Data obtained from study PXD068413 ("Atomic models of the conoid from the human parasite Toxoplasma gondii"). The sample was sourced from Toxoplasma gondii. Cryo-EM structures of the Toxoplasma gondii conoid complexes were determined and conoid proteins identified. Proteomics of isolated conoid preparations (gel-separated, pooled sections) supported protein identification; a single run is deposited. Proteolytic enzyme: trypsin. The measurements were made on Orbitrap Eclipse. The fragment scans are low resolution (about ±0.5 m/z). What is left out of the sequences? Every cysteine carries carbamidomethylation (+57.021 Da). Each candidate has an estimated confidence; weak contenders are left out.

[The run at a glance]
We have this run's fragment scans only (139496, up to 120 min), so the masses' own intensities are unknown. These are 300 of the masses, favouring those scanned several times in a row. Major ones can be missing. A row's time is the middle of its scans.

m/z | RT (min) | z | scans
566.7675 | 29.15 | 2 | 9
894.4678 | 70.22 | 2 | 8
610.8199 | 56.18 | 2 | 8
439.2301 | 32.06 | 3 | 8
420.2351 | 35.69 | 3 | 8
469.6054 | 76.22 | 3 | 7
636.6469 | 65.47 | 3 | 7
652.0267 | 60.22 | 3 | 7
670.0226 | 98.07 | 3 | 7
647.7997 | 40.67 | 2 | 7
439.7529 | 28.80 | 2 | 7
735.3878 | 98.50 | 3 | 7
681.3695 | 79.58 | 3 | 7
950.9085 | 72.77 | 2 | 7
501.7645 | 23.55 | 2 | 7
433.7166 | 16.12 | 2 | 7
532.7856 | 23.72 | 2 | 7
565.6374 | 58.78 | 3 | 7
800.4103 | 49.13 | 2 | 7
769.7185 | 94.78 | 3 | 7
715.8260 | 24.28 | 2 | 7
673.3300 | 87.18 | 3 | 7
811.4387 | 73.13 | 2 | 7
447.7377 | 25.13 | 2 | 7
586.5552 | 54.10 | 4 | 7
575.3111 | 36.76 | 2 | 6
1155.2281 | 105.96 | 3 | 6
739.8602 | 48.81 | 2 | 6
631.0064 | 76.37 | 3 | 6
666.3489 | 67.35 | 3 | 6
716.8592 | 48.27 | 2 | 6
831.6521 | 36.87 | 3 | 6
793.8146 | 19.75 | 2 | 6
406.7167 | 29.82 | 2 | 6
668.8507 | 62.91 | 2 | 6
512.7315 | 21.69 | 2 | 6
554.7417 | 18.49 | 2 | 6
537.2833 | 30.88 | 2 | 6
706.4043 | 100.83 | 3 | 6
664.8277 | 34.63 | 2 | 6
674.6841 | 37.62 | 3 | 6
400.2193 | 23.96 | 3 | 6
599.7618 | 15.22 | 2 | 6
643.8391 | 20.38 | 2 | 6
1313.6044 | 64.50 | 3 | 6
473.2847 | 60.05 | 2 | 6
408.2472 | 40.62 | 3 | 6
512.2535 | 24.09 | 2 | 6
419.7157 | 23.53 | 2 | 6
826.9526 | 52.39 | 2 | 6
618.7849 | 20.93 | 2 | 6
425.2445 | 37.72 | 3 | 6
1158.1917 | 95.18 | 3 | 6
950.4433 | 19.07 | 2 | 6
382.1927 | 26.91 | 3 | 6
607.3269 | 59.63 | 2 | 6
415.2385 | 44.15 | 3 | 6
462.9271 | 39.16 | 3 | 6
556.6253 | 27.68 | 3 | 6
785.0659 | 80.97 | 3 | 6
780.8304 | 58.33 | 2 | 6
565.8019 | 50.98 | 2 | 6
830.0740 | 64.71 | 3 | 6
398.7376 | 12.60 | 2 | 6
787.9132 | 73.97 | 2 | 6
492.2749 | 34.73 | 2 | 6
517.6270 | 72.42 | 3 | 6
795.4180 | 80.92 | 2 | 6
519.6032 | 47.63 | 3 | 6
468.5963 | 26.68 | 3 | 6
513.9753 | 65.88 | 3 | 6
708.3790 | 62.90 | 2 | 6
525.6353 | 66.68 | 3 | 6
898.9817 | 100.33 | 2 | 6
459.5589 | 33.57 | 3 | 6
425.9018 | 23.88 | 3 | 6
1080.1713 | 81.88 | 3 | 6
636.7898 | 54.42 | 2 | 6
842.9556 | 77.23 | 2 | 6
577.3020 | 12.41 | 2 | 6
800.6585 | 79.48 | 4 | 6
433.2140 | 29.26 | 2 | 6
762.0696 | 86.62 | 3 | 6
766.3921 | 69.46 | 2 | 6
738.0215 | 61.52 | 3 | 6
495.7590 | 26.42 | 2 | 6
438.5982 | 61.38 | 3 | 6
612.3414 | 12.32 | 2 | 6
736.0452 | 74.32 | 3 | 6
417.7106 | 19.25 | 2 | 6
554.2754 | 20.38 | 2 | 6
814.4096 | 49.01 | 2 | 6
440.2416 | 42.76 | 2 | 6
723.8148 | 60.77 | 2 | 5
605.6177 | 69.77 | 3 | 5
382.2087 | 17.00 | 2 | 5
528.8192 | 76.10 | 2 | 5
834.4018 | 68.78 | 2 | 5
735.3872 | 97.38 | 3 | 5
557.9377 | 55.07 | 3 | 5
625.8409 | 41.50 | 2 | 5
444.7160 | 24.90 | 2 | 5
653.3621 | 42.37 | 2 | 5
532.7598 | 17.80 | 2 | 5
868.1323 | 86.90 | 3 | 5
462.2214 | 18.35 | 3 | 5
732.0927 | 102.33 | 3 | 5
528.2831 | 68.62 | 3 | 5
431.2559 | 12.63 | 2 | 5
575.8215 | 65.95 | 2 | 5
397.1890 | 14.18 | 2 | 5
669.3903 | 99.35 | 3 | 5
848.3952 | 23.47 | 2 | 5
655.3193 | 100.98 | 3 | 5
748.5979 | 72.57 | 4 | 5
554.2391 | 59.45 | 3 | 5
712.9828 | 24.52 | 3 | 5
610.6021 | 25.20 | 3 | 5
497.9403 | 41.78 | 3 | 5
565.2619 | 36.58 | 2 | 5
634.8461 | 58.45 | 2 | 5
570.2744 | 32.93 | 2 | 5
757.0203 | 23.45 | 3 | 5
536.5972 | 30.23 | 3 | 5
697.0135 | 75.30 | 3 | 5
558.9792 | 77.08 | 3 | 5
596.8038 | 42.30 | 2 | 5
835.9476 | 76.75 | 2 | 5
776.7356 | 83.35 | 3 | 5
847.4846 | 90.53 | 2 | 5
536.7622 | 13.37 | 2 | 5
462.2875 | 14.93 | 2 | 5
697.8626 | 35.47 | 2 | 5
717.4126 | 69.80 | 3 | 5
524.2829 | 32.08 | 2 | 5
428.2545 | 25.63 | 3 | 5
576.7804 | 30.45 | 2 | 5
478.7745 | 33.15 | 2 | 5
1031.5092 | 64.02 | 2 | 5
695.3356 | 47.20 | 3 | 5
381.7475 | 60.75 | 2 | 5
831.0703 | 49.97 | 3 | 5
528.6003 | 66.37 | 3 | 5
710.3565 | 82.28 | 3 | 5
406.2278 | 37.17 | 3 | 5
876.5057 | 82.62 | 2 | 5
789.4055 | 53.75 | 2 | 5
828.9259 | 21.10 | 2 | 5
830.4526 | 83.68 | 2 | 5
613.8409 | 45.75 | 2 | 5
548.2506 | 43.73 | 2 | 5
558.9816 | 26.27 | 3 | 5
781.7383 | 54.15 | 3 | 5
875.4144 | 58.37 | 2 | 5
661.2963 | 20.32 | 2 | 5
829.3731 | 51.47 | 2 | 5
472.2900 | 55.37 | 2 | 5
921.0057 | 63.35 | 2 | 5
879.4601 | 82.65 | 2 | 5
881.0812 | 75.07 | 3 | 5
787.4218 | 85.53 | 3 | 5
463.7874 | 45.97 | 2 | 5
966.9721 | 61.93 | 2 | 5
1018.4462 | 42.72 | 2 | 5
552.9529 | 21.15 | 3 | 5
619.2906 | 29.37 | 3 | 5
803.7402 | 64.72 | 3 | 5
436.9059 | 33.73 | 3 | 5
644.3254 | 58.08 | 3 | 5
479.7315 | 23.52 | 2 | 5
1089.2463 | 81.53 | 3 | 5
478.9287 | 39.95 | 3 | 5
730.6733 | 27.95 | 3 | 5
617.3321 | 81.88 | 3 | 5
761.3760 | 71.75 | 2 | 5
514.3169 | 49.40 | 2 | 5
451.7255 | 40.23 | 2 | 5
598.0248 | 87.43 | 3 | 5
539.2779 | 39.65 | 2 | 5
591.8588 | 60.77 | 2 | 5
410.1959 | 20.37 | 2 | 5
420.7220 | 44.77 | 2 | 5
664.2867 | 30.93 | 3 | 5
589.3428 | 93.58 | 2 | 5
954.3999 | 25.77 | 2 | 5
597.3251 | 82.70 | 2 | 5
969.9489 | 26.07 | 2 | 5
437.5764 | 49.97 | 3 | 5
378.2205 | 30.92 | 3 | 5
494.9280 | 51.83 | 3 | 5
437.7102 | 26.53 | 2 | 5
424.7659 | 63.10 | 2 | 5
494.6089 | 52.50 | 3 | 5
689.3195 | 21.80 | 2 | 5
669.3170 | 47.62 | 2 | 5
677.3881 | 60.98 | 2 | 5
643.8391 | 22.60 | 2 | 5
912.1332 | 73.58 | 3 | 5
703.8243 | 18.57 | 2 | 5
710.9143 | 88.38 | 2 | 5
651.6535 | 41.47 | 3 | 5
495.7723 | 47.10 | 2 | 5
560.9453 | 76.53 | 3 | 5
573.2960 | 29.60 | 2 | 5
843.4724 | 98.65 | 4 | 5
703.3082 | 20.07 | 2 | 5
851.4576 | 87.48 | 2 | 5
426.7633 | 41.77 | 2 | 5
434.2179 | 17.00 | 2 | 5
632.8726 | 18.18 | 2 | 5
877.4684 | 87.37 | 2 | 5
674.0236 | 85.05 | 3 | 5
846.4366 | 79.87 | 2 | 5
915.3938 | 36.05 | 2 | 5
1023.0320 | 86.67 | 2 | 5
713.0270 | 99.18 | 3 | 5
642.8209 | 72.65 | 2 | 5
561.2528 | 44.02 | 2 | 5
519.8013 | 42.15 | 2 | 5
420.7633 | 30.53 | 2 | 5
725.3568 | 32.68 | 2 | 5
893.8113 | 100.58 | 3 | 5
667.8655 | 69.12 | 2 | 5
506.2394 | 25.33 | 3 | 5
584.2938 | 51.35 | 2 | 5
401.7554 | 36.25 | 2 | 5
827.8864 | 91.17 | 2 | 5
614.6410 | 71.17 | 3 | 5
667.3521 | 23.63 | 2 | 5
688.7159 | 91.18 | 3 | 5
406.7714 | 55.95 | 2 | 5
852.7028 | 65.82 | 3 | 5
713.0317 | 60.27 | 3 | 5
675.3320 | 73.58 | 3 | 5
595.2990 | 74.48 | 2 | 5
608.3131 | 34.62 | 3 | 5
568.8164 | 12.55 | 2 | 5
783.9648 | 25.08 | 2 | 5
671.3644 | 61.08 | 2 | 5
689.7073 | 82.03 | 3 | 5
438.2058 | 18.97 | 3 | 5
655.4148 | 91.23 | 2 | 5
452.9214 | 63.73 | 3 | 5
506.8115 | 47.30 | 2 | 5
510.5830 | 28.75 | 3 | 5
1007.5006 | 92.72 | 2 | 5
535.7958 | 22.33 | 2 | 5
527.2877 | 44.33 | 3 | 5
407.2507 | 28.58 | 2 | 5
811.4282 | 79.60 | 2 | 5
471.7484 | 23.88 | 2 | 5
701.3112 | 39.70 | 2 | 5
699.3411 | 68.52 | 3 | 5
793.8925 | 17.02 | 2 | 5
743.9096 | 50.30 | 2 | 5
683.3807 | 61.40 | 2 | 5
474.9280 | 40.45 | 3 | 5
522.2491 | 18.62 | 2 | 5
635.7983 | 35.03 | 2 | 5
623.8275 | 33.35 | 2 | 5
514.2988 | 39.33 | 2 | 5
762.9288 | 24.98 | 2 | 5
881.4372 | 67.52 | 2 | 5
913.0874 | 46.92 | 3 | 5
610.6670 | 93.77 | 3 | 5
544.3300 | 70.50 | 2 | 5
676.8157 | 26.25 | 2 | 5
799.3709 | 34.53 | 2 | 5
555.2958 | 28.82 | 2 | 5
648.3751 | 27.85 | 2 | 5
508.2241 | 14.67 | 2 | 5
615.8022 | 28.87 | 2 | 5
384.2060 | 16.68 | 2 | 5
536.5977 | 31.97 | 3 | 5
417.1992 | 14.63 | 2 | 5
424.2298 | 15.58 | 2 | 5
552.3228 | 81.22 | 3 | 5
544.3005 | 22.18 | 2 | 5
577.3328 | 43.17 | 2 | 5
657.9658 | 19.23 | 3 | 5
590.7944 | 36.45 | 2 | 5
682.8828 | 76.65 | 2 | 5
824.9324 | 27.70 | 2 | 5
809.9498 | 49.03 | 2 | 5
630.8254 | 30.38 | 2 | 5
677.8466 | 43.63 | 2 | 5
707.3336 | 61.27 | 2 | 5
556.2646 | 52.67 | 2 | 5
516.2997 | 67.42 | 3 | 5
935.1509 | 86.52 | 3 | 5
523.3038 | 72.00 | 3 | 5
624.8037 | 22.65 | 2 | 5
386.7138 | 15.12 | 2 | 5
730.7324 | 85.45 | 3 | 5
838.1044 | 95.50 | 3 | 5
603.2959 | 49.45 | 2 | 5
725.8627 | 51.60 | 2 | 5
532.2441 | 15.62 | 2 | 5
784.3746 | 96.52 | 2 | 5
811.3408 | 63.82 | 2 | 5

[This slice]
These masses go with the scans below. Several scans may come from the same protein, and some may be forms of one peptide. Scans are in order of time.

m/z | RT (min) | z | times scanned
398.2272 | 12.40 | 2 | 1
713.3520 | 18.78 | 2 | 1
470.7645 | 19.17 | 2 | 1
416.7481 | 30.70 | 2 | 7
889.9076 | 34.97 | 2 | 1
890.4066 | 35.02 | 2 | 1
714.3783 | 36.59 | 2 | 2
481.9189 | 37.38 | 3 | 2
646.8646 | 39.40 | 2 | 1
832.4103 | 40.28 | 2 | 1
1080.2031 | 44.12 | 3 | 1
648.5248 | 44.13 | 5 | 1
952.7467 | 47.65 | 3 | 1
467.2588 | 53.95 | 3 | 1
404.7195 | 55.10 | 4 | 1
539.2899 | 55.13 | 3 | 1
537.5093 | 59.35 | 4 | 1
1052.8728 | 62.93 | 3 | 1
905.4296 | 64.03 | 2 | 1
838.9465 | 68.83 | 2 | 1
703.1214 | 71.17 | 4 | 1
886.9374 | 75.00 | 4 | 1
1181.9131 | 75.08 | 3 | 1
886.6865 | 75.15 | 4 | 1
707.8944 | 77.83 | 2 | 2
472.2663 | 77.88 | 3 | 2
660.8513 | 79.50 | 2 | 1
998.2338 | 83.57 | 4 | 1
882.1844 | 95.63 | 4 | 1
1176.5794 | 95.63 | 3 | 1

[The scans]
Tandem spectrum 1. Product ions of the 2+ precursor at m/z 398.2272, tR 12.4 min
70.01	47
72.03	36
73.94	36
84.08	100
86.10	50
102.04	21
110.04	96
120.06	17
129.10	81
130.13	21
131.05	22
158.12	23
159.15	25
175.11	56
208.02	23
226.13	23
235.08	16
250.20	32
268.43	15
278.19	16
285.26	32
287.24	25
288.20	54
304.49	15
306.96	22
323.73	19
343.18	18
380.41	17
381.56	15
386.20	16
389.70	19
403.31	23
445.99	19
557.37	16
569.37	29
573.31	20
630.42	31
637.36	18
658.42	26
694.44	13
Plausible peptides:
1) HPTATIR: 0.75
Annotated peaks: 70.01 = immonium P, 86.10 = immonium L/I, 158.12 = y1-NH3, 175.11 = y1, 235.08 = b2, 288.20 = y2, 658.42 = y6

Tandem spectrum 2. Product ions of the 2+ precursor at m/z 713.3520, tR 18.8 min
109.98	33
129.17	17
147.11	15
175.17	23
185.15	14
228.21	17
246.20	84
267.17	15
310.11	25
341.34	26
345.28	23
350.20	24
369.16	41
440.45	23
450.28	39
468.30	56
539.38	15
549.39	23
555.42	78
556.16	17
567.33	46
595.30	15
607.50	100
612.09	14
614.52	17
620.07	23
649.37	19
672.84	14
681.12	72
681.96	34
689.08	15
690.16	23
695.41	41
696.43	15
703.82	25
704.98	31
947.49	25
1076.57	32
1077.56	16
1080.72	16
Plausible peptides:
1) LVHEQETDLDAR: 0.99
Annotated peaks: 109.98 = immonium H, 175.17 = y1, 185.15 = a2, 228.21 = y2-H2O, 246.20 = y2, 350.20 = b3, 607.50 = y10++ or b5, 947.49 = y8, 1076.57 = y9, 1077.56 = y9 13C

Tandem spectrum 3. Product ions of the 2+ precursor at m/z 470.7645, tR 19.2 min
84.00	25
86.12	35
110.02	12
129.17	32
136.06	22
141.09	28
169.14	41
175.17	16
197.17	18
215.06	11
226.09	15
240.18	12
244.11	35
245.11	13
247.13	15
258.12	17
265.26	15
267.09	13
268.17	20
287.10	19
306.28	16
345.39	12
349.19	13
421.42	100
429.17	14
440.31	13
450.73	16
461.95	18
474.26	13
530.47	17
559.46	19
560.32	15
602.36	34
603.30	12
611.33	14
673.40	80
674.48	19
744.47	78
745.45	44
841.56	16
Plausible peptides:
1) VPAAGAEGLR: 0.99
Annotated peaks: 86.12 = immonium L/I, 169.14 = a2, 175.17 = y1, 197.17 = b2, 240.18 = a3, 268.17 = b3, 345.39 = y3, 421.42 = y9++, 461.95 = precursor-H2O++, 474.26 = y4, 602.36 = y6, 603.30 = y6 13C, 673.40 = y7, 674.48 = y7 13C, 744.47 = y8, 745.45 = y8 13C, 841.56 = y9

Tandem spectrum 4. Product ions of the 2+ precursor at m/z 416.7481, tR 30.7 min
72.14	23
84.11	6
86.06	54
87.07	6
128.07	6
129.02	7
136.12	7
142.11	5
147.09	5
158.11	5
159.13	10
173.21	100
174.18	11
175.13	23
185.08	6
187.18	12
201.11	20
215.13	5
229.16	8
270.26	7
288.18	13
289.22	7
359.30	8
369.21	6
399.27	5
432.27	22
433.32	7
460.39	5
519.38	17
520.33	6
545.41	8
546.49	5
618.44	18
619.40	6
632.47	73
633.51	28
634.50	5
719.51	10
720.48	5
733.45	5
Plausible peptides:
1) VTSVSALR: 0.90
2) SISISVAR: 0.05
Annotated peaks for the first candidate: 86.06 = immonium L/I, 158.11 = y1-NH3, 173.21 = a2, 175.13 = y1, 201.11 = b2, 288.18 = b3 or y2, 359.30 = y3, 369.21 = b4-H2O, 545.41 = y5, 632.47 = y6, 633.51 = y6 13C, 733.45 = y7

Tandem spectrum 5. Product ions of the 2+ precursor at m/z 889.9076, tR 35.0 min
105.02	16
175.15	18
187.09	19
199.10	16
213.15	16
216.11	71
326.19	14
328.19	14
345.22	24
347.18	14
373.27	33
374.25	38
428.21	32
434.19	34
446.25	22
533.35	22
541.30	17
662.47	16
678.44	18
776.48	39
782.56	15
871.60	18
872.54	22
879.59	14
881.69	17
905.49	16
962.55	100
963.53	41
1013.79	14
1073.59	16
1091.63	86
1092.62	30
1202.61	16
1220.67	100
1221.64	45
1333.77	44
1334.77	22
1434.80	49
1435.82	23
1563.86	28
Plausible peptides:
1) SQETLEEGENEVSATR: 0.99
Annotated peaks: 175.15 = y1, 199.10 = b2-NH3, 216.11 = b2, 328.19 = b3-NH3, 345.22 = b3, 347.18 = y3, 428.21 = b4-H2O, 434.19 = y4, 446.25 = b4, 533.35 = y5, 541.30 = b5-H2O, 662.47 = y6, 776.48 = y7, 782.56 = y14++, 905.49 = y8, 962.55 = y9, 963.53 = y9 13C, 1073.59 = y10-H2O, 1091.63 = y10, 1092.62 = y10 13C, 1202.61 = y11-H2O, 1220.67 = y11, 1221.64 = y11 13C, 1333.77 = y12, 1334.77 = y12 13C, 1434.80 = y13, 1435.82 = y13 13C, 1563.86 = y14

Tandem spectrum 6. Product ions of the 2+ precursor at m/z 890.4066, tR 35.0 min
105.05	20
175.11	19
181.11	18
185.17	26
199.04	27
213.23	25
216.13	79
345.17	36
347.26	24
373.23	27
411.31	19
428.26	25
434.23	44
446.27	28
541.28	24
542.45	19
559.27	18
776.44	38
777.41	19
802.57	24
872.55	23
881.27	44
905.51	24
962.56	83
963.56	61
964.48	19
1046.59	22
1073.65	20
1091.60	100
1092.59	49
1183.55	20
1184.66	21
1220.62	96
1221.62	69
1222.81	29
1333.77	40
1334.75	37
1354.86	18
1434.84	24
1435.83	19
Plausible peptides:
1) SQETLEEGENEVSATR with an M+1 precursor: 0.99
Annotated peaks: 175.11 = y1, 199.04 = b2-NH3, 216.13 = b2, 345.17 = b3, 347.26 = y3, 428.26 = b4-H2O, 434.23 = y4, 446.27 = b4, 541.28 = b5-H2O, 559.27 = b5, 776.44 = y7, 777.41 = y7 13C, 881.27 = precursor-H2O++, 905.51 = y8, 962.56 = y9, 963.56 = y9 13C, 1073.65 = y10-H2O, 1091.60 = y10, 1092.59 = y10 13C, 1220.62 = y11, 1221.62 = y11 13C, 1333.77 = y12, 1334.75 = y12 13C, 1434.84 = y13, 1435.83 = y13 13C

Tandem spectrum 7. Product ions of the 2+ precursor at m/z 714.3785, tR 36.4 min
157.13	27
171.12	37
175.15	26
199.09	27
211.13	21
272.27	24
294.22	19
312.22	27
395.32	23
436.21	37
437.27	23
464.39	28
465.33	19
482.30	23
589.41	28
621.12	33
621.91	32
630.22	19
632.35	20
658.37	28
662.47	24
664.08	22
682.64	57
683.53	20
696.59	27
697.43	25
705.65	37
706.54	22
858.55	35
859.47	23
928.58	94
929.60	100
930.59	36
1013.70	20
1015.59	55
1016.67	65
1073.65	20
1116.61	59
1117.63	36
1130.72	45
Plausible peptides:
1) TPLTSPSGVVGQER: 0.90
Annotated peaks: 157.13 = y1-H2O, 171.12 = a2, 175.15 = y1, 199.09 = b2, 294.22 = b3-H2O, 312.22 = b3, 395.32 = b4-H2O, 482.30 = b5-H2O, 664.08 = y13++, 705.65 = precursor-H2O++, 928.58 = y9, 1015.59 = y10, 1116.61 = y11, 1117.63 = y11 13C

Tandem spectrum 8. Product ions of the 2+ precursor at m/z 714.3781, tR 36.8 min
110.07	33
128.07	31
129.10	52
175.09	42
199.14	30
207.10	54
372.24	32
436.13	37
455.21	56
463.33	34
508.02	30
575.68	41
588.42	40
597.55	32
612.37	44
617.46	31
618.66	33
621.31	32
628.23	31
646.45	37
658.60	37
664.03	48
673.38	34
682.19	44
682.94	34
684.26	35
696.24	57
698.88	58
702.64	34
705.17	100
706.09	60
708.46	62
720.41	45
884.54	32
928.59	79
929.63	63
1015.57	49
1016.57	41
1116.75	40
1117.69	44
Same precursor as scan 7 and at about the same time. The peaks in common include that scan's b2, y1, y9, y10, y11 and y13++.
Plausible peptides:
1) TPLTSPSGVVGQER: 0.99
Annotated peaks: 175.09 = y1, 199.14 = b2, 508.02 = y10++, 588.42 = y5, 597.55 = b6, 664.03 = y13++, 684.26 = b7, 705.17 = precursor-H2O++, 928.59 = y9, 1015.57 = y10, 1116.75 = y11

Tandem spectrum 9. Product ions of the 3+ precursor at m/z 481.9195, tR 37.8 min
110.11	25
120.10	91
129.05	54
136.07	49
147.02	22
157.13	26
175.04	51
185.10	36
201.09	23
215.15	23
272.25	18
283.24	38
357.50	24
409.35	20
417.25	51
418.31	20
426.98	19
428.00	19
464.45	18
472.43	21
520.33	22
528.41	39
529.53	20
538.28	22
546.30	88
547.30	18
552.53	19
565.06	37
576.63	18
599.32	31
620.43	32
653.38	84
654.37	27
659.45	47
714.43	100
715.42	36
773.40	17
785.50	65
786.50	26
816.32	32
Plausible peptides:
1) LREAEDALEIER: 0.99
Annotated peaks: 157.13 = y1-H2O, 175.04 = y1, 417.25 = y3, 418.31 = y3 13C, 546.30 = y4, 547.30 = y4 13C, 599.32 = b5, 659.45 = y5, 714.43 = b6, 715.42 = b6 13C, 785.50 = b7, 786.50 = b7 13C

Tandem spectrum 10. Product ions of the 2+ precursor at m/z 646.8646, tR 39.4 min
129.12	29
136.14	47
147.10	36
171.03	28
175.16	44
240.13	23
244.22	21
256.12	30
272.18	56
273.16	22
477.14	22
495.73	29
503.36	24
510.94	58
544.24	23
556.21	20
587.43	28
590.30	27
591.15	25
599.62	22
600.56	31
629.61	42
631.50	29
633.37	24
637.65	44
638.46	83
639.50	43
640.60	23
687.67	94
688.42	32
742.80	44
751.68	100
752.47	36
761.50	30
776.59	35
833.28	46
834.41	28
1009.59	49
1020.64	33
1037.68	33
Plausible peptides:
1) LGLGSAYADGLKK: 0.99
Annotated peaks: 129.12 = y1-H2O, 136.14 = immonium Y, 147.10 = y1, 171.03 = b2, 256.12 = a3, 477.14 = y9++, 590.30 = y12++, 631.50 = y6, 637.65 = precursor-H2O++, 1009.59 = y10

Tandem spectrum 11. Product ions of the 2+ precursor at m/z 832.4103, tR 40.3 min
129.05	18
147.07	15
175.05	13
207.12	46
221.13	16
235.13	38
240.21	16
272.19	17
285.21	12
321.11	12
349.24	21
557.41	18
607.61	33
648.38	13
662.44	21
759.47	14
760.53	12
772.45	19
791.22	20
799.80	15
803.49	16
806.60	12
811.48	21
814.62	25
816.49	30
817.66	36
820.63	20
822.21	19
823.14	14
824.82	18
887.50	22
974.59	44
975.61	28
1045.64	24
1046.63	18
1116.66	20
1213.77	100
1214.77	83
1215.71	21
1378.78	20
Plausible peptides:
1) SFSQPAASAGSDVVSPR with an M+1 precursor: 0.99
Annotated peaks: 175.05 = y1, 207.12 = a2, 235.13 = b2, 272.19 = y2, 557.41 = y5, 607.61 = y13++, 662.44 = y14-H2O++, 759.47 = y7, 816.49 = y8, 887.50 = y9, 974.59 = y10, 975.61 = y10 13C, 1045.64 = y11, 1046.63 = y11 13C, 1116.66 = y12, 1213.77 = y13, 1214.77 = y13 13C

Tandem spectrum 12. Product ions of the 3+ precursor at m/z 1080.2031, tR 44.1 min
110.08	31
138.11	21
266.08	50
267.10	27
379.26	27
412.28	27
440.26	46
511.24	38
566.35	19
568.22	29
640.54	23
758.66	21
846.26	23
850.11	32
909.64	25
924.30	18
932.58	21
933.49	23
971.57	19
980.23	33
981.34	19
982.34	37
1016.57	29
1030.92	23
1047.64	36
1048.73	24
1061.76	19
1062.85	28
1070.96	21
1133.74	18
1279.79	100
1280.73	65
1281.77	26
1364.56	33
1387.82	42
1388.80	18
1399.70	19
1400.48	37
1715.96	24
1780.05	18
Plausible peptides:
1) SSGAHAGLGATGANSGHGAHFLPHLSSQLSPTGR with an M+1 precursor: 0.60
Annotated peaks: 110.08 = immonium H, 412.28 = y4-H2O or a5, 440.26 = b5, 511.24 = b6, 568.22 = b7, 640.54 = y12++, 758.66 = y7, 850.11 = b20++, 932.58 = y9, 933.49 = y29+++, 980.23 = b22++, 1279.79 = y12, 1280.73 = y12 13C, 1364.56 = y28++, 1399.70 = y29++

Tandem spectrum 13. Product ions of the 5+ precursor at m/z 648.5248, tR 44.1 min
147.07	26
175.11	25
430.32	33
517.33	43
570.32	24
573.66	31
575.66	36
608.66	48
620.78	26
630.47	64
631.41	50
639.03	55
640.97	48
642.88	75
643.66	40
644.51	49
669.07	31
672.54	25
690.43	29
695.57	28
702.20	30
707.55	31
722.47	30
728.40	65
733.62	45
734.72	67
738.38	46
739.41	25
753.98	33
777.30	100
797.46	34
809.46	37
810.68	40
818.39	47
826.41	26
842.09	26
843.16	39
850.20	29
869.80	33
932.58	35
Plausible peptides:
1) SSGAHAGLGATGANSGHGAHFLPHLSSQLSPTGR with an M+1 precursor: 0.90
Annotated peaks: 147.07 = a2, 175.11 = b2 or y1, 430.32 = y4, 517.33 = y5, 620.78 = b15++, 630.47 = y6, 690.43 = y20-H2O+++ or y20-NH3+++, 738.38 = b9, 739.41 = b9 13C, 809.46 = b10, 810.68 = y24+++, 850.20 = b20++, 932.58 = y9

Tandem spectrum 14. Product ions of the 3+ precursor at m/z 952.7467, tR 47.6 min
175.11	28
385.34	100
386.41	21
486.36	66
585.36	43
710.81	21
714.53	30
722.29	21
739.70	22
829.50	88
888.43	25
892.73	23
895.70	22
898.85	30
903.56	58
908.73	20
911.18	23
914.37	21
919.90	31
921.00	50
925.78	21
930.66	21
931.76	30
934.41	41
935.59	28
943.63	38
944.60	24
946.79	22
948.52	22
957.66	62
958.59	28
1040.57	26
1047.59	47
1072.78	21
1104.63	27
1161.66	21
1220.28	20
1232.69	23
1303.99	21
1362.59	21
Plausible peptides:
1) VSGPPDEHEVNAEDM[Oxidation]EM[Oxidation]QDEVTPLR: 0.99
Annotated peaks: 175.11 = y1, 385.34 = y3, 386.41 = y3 13C, 486.36 = y4, 585.36 = y5, 714.53 = y6, 829.50 = y7, 919.90 = y24+++, 948.52 = b9, 957.66 = y8, 958.59 = y8 13C, 1047.59 = b10, 1104.63 = y9, 1161.66 = b11, 1232.69 = b12, 1362.59 = y11-H2O

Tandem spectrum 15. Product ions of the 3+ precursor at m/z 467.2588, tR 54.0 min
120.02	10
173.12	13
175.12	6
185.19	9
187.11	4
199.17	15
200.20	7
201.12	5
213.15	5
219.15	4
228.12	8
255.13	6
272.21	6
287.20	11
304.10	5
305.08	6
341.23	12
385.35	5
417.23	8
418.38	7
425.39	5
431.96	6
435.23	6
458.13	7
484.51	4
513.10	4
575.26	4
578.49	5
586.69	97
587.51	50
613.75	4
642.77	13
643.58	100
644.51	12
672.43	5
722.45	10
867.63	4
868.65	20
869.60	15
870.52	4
Plausible peptides: unidentified

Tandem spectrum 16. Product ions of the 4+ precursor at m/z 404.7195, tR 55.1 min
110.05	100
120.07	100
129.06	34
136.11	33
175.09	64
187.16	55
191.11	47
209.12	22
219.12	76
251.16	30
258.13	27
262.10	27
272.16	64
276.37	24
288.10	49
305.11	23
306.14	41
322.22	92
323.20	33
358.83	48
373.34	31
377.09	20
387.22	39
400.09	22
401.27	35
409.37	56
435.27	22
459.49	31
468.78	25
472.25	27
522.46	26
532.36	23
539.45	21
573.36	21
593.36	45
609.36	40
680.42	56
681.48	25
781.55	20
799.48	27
Plausible peptides:
1) DREATLLHASSIFR: 0.99
Annotated peaks: 110.05 = immonium H, 120.07 = immonium F, 175.09 = y1, 272.16 = b2, 322.22 = y2, 401.27 = b3, 409.37 = y7++, 435.27 = y3, 468.78 = b8++, 472.25 = b4, 522.46 = y9++ or y4, 609.36 = y5, 680.42 = y6, 681.48 = y6 13C, 799.48 = b7

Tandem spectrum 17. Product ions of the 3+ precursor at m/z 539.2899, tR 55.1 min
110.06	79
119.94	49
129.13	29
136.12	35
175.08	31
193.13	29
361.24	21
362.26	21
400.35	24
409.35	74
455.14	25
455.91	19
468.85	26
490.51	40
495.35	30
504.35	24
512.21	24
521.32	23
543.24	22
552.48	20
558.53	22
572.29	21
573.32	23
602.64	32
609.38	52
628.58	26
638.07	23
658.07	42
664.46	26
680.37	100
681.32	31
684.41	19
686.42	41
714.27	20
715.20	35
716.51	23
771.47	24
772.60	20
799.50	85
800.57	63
The same neutral mass as scan 16, in a different charge state and at about the same time. Recurring here: scan 16's b7, b8++, y1, y5, y6 and y7++.
Plausible peptides:
1) DREATLLHASSIFR: 0.99
Annotated peaks: 110.06 = immonium H, 119.94 = immonium F, 175.08 = y1, 400.35 = b7++ or y7-H2O++, 409.35 = y7++, 455.14 = b4-NH3, 468.85 = b8++, 504.35 = b9++ or y4-H2O, 573.32 = b5, 609.38 = y5, 680.37 = y6, 681.32 = y6 13C, 686.42 = b6, 799.50 = b7

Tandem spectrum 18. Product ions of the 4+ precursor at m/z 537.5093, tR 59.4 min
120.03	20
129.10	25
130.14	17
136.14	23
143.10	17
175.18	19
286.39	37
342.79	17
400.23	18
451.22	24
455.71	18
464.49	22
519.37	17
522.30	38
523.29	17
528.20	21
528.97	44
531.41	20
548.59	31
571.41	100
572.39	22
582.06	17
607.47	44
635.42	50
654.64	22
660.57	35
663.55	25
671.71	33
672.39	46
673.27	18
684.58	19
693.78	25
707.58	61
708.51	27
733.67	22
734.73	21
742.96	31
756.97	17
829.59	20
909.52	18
Plausible peptides:
1) EREQFHEEQEAVLAEFR: 0.99
Annotated peaks: 120.03 = immonium F, 175.18 = y1, 286.39 = b2, 451.22 = y3, 522.30 = y4, 523.29 = y4 13C, 607.47 = b9++, 635.42 = y5, 671.71 = b10++, 707.58 = b11++, 756.97 = b12++

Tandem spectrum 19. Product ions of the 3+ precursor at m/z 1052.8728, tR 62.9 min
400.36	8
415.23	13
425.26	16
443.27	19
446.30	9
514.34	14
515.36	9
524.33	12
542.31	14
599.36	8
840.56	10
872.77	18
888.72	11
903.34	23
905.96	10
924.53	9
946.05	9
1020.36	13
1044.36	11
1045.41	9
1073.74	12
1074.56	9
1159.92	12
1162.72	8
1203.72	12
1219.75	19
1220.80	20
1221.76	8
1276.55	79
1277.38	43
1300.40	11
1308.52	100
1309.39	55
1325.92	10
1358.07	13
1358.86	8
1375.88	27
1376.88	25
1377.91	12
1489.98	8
Plausible peptides:
1) GASGGLVPLSTQGGQAPHLGSGAASM[Oxidation]LHQLQGR: 0.60
Annotated peaks: 415.23 = a6, 425.26 = b6-H2O, 443.27 = b6, 514.34 = a7, 524.33 = b7-H2O, 542.31 = b7, 872.77 = y26+++, 888.72 = y17++, 1159.92 = y23++, 1308.52 = y26++, 1358.07 = y27++

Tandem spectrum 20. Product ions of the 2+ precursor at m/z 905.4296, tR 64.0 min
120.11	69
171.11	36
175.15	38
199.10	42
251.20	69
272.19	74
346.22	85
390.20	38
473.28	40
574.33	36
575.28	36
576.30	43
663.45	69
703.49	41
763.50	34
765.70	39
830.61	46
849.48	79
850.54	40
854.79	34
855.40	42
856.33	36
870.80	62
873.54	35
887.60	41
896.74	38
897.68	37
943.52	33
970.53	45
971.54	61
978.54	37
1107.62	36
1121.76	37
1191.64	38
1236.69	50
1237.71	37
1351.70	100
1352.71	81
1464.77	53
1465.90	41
Plausible peptides:
1) TPFLDEEESVSSVSAGR: 0.99
Annotated peaks: 120.11 = immonium F, 171.11 = a2, 175.15 = y1, 199.10 = b2, 346.22 = b3, 390.20 = y4, 574.33 = b5, 576.30 = y6, 663.45 = y7, 703.49 = b6, 849.48 = y9, 850.54 = y9 13C, 855.40 = y16++, 896.74 = precursor-H2O++, 978.54 = y10, 1107.62 = y11, 1236.69 = y12, 1237.71 = y12 13C, 1351.70 = y13, 1352.71 = y13 13C, 1464.77 = y14, 1465.90 = y14 13C

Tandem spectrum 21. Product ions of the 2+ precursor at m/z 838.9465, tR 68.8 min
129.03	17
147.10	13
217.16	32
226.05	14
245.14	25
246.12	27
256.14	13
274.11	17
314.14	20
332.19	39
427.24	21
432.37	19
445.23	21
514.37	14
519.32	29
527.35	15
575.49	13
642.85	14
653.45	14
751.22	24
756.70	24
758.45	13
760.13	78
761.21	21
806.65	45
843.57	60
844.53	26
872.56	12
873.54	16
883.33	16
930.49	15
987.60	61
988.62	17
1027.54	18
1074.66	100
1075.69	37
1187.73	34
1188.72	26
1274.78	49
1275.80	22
Plausible peptides:
1) SAPFSLSGSPQVSLATK: 0.99
Annotated peaks: 147.10 = y1, 256.14 = b3, 432.37 = y4, 519.32 = y5, 751.22 = y15-H2O++, 760.13 = y15++, 843.57 = y8, 844.53 = y8 13C, 930.49 = y9, 987.60 = y10, 988.62 = y10 13C, 1074.66 = y11, 1075.69 = y11 13C, 1187.73 = y12, 1188.72 = y12 13C, 1274.78 = y13, 1275.80 = y13 13C

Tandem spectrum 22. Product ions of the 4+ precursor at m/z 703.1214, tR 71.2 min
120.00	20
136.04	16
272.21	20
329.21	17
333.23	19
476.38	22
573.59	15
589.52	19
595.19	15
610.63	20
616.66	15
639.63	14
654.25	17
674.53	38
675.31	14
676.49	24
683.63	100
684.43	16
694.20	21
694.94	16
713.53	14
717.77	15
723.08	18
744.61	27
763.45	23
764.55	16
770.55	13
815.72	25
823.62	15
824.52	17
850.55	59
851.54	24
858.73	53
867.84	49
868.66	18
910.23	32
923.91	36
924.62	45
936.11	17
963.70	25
Plausible peptides:
1) DRPPTSRPGAAATSPPSSLLSSSLFGPR: 0.99
Annotated peaks: 272.21 = b2 or y2, 329.21 = y3, 476.38 = y4, 589.52 = y5 or b12++, 616.66 = b19+++, 674.53 = y13++ or b14-H2O++, 676.49 = y6, 683.63 = b14++, 723.08 = y14++ or b15-H2O++, 763.45 = y7, 850.55 = y8, 851.54 = y8 13C, 858.73 = b18-H2O++, 867.84 = b18++, 923.91 = y19++ or b19++, 963.70 = y9

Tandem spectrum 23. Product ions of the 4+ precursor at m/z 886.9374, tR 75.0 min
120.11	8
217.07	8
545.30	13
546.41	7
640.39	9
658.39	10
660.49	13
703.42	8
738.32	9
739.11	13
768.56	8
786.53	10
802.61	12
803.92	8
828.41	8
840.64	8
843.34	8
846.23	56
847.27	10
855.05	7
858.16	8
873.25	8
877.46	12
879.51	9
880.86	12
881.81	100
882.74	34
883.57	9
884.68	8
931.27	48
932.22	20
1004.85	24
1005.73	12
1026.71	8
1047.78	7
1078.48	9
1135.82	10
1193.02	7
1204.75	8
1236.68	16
Plausible peptides:
1) DTSQLLGASSLSNDM[Oxidation]FVASQRPPQGPGAGNLGAGAR with an M+1 precursor: 0.60
2) DTSQLLGASSLSNDM[Oxidation]FVASQ[Deamidated]RPPQGPGAGNLGAGAR: 0.10
3) DTSQLLGASSLSN[Deamidated]DM[Oxidation]FVASQRPPQGPGAGNLGAGAR: 0.05
4) DTSQLLGASSLSNDM[Oxidation]FVASQRPPQ[Deamidated]GPGAGNLGAGAR: 0.05
Annotated peaks for the first candidate: 120.11 = immonium F, 217.07 = b2, 545.30 = b5, 640.39 = b6-H2O or y7-H2O, 658.39 = y7 or b6, 660.49 = y15++, 738.32 = y16++, 786.53 = y9 or b8, 802.61 = y17++, 843.34 = y10, 846.23 = y18++, 881.81 = y19++, 931.27 = y20++, 1004.85 = y21++, 1078.48 = y22++, 1135.82 = y23++, 1193.02 = y24++, 1204.75 = y14-H2O

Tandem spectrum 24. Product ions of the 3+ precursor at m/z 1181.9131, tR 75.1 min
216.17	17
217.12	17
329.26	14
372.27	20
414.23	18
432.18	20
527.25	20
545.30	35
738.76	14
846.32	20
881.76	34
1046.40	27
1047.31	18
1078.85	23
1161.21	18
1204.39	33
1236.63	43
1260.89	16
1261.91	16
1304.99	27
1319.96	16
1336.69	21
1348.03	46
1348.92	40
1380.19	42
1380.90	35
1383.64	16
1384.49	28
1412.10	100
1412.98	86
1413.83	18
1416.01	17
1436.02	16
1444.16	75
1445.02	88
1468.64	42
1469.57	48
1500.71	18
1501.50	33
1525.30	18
Plausible peptides:
1) DTSQLLGASSLSNDM[Oxidation]FVASQRPPQGPGAGNLGAGAR: 0.90
Annotated peaks: 216.17 = y5++, 414.23 = y5-NH3 or b4-H2O, 432.18 = b4, 527.25 = b5-H2O or y6-NH3, 545.30 = b5, 738.76 = y16++, 846.32 = y18++, 881.76 = y19++, 1319.96 = y15, 1444.16 = y30++ or b29++, 1500.71 = b30++ or y31++

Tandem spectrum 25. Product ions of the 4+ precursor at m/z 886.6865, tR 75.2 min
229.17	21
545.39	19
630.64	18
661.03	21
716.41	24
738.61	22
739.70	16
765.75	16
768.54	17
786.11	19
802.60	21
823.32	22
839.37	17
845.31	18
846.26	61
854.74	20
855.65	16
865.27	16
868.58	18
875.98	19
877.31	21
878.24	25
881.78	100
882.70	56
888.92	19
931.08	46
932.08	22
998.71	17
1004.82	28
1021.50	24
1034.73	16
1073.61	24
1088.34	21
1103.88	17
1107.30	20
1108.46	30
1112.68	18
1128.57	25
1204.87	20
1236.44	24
Plausible peptides:
1) DTSQLLGASSLSNDM[Oxidation]FVASQRPPQGPGAGNLGAGAR: 0.90
Annotated peaks: 786.11 = y9 or b8, 846.26 = y18++, 881.78 = y19++, 931.08 = y20++, 1004.82 = y21++, 1034.73 = b20++, 1103.88 = b21-H2O++ or y34-H2O+++, 1107.30 = y13-H2O, 1108.46 = y13-NH3, 1112.68 = b21++, 1236.44 = y25++

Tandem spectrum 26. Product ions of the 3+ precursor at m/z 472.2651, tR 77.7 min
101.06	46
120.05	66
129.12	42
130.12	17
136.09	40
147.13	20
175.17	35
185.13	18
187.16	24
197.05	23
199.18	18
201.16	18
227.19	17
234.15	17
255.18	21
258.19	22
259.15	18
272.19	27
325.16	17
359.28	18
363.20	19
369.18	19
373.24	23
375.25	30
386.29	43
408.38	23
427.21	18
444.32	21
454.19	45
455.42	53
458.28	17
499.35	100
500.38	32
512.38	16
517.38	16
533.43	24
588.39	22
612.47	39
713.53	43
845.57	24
Plausible peptides:
1) GANFLAQTLLNPR: 0.99
Annotated peaks: 101.06 = a2, 120.05 = immonium F, 129.12 = b2, 175.17 = y1, 255.18 = y2-NH3, 272.19 = y2, 373.24 = b4-NH3, 386.29 = y3, 499.35 = y4, 500.38 = y4 13C, 612.47 = y5, 713.53 = y6

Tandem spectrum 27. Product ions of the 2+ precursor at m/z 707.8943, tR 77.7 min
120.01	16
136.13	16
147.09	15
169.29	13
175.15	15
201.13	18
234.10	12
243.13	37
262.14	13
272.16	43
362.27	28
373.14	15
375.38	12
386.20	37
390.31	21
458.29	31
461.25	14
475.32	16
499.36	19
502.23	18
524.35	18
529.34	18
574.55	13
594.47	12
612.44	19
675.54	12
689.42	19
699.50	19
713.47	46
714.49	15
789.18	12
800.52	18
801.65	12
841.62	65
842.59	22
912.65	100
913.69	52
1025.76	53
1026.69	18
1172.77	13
Same neutral mass as scan 26, at another charge and at about the same time. Recurring here: that scan's y1, y2, y3, y4, y5 and y6.
Plausible peptides:
1) GANFLAQTLLNPR: 0.99
Annotated peaks: 120.01 = immonium F, 175.15 = y1, 243.13 = b3, 272.16 = y2, 362.27 = a4, 373.14 = b4-NH3, 386.20 = y3, 390.31 = b4, 475.32 = a5, 499.36 = y4, 574.55 = b6, 594.47 = y5-H2O, 612.44 = y5, 713.47 = y6, 714.49 = y6 13C, 841.62 = y7, 842.59 = y7 13C, 912.65 = y8, 913.69 = y8 13C, 1025.76 = y9, 1026.69 = y9 13C, 1172.77 = y10

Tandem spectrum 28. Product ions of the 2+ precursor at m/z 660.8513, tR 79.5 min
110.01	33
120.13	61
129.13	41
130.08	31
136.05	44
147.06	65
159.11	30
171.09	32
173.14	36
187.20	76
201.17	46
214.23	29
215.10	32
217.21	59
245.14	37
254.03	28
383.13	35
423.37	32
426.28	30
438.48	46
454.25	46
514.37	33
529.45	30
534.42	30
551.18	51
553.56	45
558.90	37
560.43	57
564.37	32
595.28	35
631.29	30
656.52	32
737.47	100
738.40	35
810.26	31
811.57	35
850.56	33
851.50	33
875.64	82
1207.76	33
Plausible peptides:
1) LGGNEIWQYLK: 0.99
Annotated peaks: 129.13 = y1-H2O, 136.05 = immonium Y, 147.06 = y1, 159.11 = immonium W, 171.09 = b2, 423.37 = y3, 551.18 = y4, 737.47 = y5, 738.40 = y5 13C, 850.56 = y6, 1207.76 = y10

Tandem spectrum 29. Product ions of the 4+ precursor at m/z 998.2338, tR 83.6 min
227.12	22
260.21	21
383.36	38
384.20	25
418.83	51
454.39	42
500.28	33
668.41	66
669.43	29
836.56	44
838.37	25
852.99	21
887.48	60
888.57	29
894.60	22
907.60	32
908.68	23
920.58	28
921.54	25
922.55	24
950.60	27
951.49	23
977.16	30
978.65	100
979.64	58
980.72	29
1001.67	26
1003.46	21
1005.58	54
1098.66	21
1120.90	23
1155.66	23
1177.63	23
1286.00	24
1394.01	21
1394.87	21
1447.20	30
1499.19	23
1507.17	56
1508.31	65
Plausible peptides:
1) ERVDPAPAAAPESEYEYLLHLPEQEGPNPENATDLK: 0.90
Annotated peaks: 260.21 = y2, 383.36 = b7++, 418.83 = b8++, 454.39 = b9++, 500.28 = b4, 668.41 = b6 or y18+++, 836.56 = b8, 887.48 = y8, 888.57 = y8 13C, 907.60 = b9, 908.68 = b9 13C, 950.60 = a10, 978.65 = b10, 979.64 = b10 13C, 1001.67 = y9 or y18++, 1098.66 = y10, 1155.66 = y11, 1286.00 = y22++, 1394.01 = y24++, 1507.17 = y26++

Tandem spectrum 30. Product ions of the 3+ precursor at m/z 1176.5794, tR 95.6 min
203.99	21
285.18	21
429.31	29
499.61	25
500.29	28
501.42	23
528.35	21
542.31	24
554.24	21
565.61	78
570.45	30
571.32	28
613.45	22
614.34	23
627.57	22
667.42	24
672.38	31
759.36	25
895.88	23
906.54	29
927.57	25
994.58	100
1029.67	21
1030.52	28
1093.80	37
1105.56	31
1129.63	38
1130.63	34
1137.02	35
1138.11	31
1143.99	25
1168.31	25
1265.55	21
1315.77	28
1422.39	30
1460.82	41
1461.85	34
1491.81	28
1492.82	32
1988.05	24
Plausible peptides:
1) LAGNADAATAAAAAISGAAPVALDGEDFHFSPEVEAK with an M+2 precursor: 0.90
Annotated peaks: 429.31 = y4-NH3, 542.31 = b6, 613.45 = b7, 627.57 = b15++, 667.42 = b8-NH3, 672.38 = y6, 759.36 = y7, 895.88 = y16++ or b22-NH3++, 906.54 = y8, 927.57 = b11, 1029.67 = y19++, 1093.80 = y21++, 1137.02 = y22++, 1491.81 = y13, 1492.82 = y31++

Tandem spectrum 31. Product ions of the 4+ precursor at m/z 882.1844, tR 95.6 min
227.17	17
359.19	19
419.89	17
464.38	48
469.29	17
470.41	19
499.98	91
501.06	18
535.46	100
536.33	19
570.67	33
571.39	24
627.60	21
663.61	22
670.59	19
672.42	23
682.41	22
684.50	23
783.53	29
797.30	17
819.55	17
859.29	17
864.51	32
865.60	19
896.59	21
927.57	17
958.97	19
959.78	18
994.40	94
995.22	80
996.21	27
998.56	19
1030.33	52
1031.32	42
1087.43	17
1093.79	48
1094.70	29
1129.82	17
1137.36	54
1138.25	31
Plausible peptides:
1) LAGNADAATAAAAAISGAAPVALDGEDFHFSPEVEAK: 0.90
Annotated peaks: 464.38 = b11++, 499.98 = b12++, 535.46 = b13++, 627.60 = b15++, 672.42 = y6, 684.50 = b8, 927.57 = b11, 994.40 = y18++, 998.56 = b12, 1093.79 = y21++, 1137.36 = y22++

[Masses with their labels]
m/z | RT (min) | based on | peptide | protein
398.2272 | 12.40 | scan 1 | HPTATIR (uncertain) | DNA helicase (S8EMY3), if the peptide is right
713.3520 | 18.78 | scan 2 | LVHEQETDLDAR | CEP250L1
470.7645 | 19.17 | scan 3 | VPAAGAEGLR | CEP250L1
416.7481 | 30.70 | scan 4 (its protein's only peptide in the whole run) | VTSVSALR | RNA-directed RNA polymerase (S8GBB7) (rests on one peptide)
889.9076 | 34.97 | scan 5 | SQETLEEGENEVSATR | CEP250L1
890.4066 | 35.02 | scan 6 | SQETLEEGENEVSATR with an M+1 precursor | CEP250L1
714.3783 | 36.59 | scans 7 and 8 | TPLTSPSGVVGQER | CEP250L1
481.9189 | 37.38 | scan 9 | LREAEDALEIER | CEP250L1
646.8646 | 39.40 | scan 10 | LGLGSAYADGLKK | Dolichol-phosphate mannosyltransferase subunit 1 (S8GAL8)
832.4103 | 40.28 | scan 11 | SFSQPAASAGSDVVSPR with an M+1 precursor | CEP250L1
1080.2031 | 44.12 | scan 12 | SSGAHAGLGATGANSGHGAHFLPHLSSQLSPTGR with an M+1 precursor (uncertain) | AP2XI5, if the peptide is right
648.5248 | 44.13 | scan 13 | SSGAHAGLGATGANSGHGAHFLPHLSSQLSPTGR with an M+1 precursor | AP2XI5
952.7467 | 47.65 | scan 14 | VSGPPDEHEVNAEDM[Oxidation]EM[Oxidation]QDEVTPLR | DNA helicase (S8EMY3)
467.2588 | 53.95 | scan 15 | unassigned | -
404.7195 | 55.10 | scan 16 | DREATLLHASSIFR | CEP250L1
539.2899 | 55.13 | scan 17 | DREATLLHASSIFR | CEP250L1
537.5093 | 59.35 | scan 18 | EREQFHEEQEAVLAEFR | CEP250L1
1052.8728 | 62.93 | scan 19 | GASGGLVPLSTQGGQAPHLGSGAASM[Oxidation]LHQLQGR (uncertain) | AP2XI5, if the peptide is right
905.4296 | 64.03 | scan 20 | TPFLDEEESVSSVSAGR | CEP250L1
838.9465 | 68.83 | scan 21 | SAPFSLSGSPQVSLATK | CEP250L1
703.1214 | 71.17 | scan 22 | DRPPTSRPGAAATSPPSSLLSSSLFGPR | AP2XI5
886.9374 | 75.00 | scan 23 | DTSQLLGASSLSNDM[Oxidation]FVASQRPPQGPGAGNLGAGAR with an M+1 precursor (uncertain) | AP2XI5
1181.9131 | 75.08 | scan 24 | DTSQLLGASSLSNDM[Oxidation]FVASQRPPQGPGAGNLGAGAR | AP2XI5
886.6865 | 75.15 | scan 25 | DTSQLLGASSLSNDM[Oxidation]FVASQRPPQGPGAGNLGAGAR | AP2XI5
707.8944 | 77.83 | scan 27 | GANFLAQTLLNPR | Dolichol-phosphate mannosyltransferase subunit 1 (S8GAL8)
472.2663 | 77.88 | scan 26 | GANFLAQTLLNPR | Dolichol-phosphate mannosyltransferase subunit 1 (S8GAL8)
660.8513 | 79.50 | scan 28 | LGGNEIWQYLK | Dolichol-phosphate mannosyltransferase subunit 1 (S8GAL8)
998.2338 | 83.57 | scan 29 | ERVDPAPAAAPESEYEYLLHLPEQEGPNPENATDLK | AP2XI5
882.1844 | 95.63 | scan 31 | LAGNADAATAAAAAISGAAPVALDGEDFHFSPEVEAK | DNA helicase (S8EMY3)
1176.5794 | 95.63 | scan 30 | LAGNADAATAAAAAISGAAPVALDGEDFHFSPEVEAK with an M+2 precursor | DNA helicase (S8EMY3)

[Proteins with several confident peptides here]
- Scans 2, 3, 5, 6, 7, 8, 9, 11, 16, 17, 18, 20 and 21: 10 peptides of Centrosome-associated protein CEP250L1 (CEP250L1, S8F3G6). These scans cover residues 793-806, 817-833, 916-925, 1271-1282, 1518-1534, 1688-1699, 1996-2012, 2061-2077, 2334-2349 and 2484-2497 of its 2662 residues.
- Scans 10, 26, 27 and 28: 3 peptides of Dolichol-phosphate mannosyltransferase subunit 1 (TGME49_277970, S8GAL8). These scans cover residues 77-89, 148-160 and 222-232 of its 241 residues.
- Scans 13, 22, 23, 24, 25 and 29: 4 peptides of AP2 domain transcription factor AP2XI-5 (AP2XI5, A0A125YFX0). These scans cover residues 610-637 and 671-776 of its 868 residues. Scans 12 and 19 may belong here too.
- Scans 14, 30 and 31: 2 peptides of DNA helicase (TGME49_219700, S8EMY3). These scans cover residues 9-33 and 526-562 of its 1014 residues. Scan 1 may belong here too.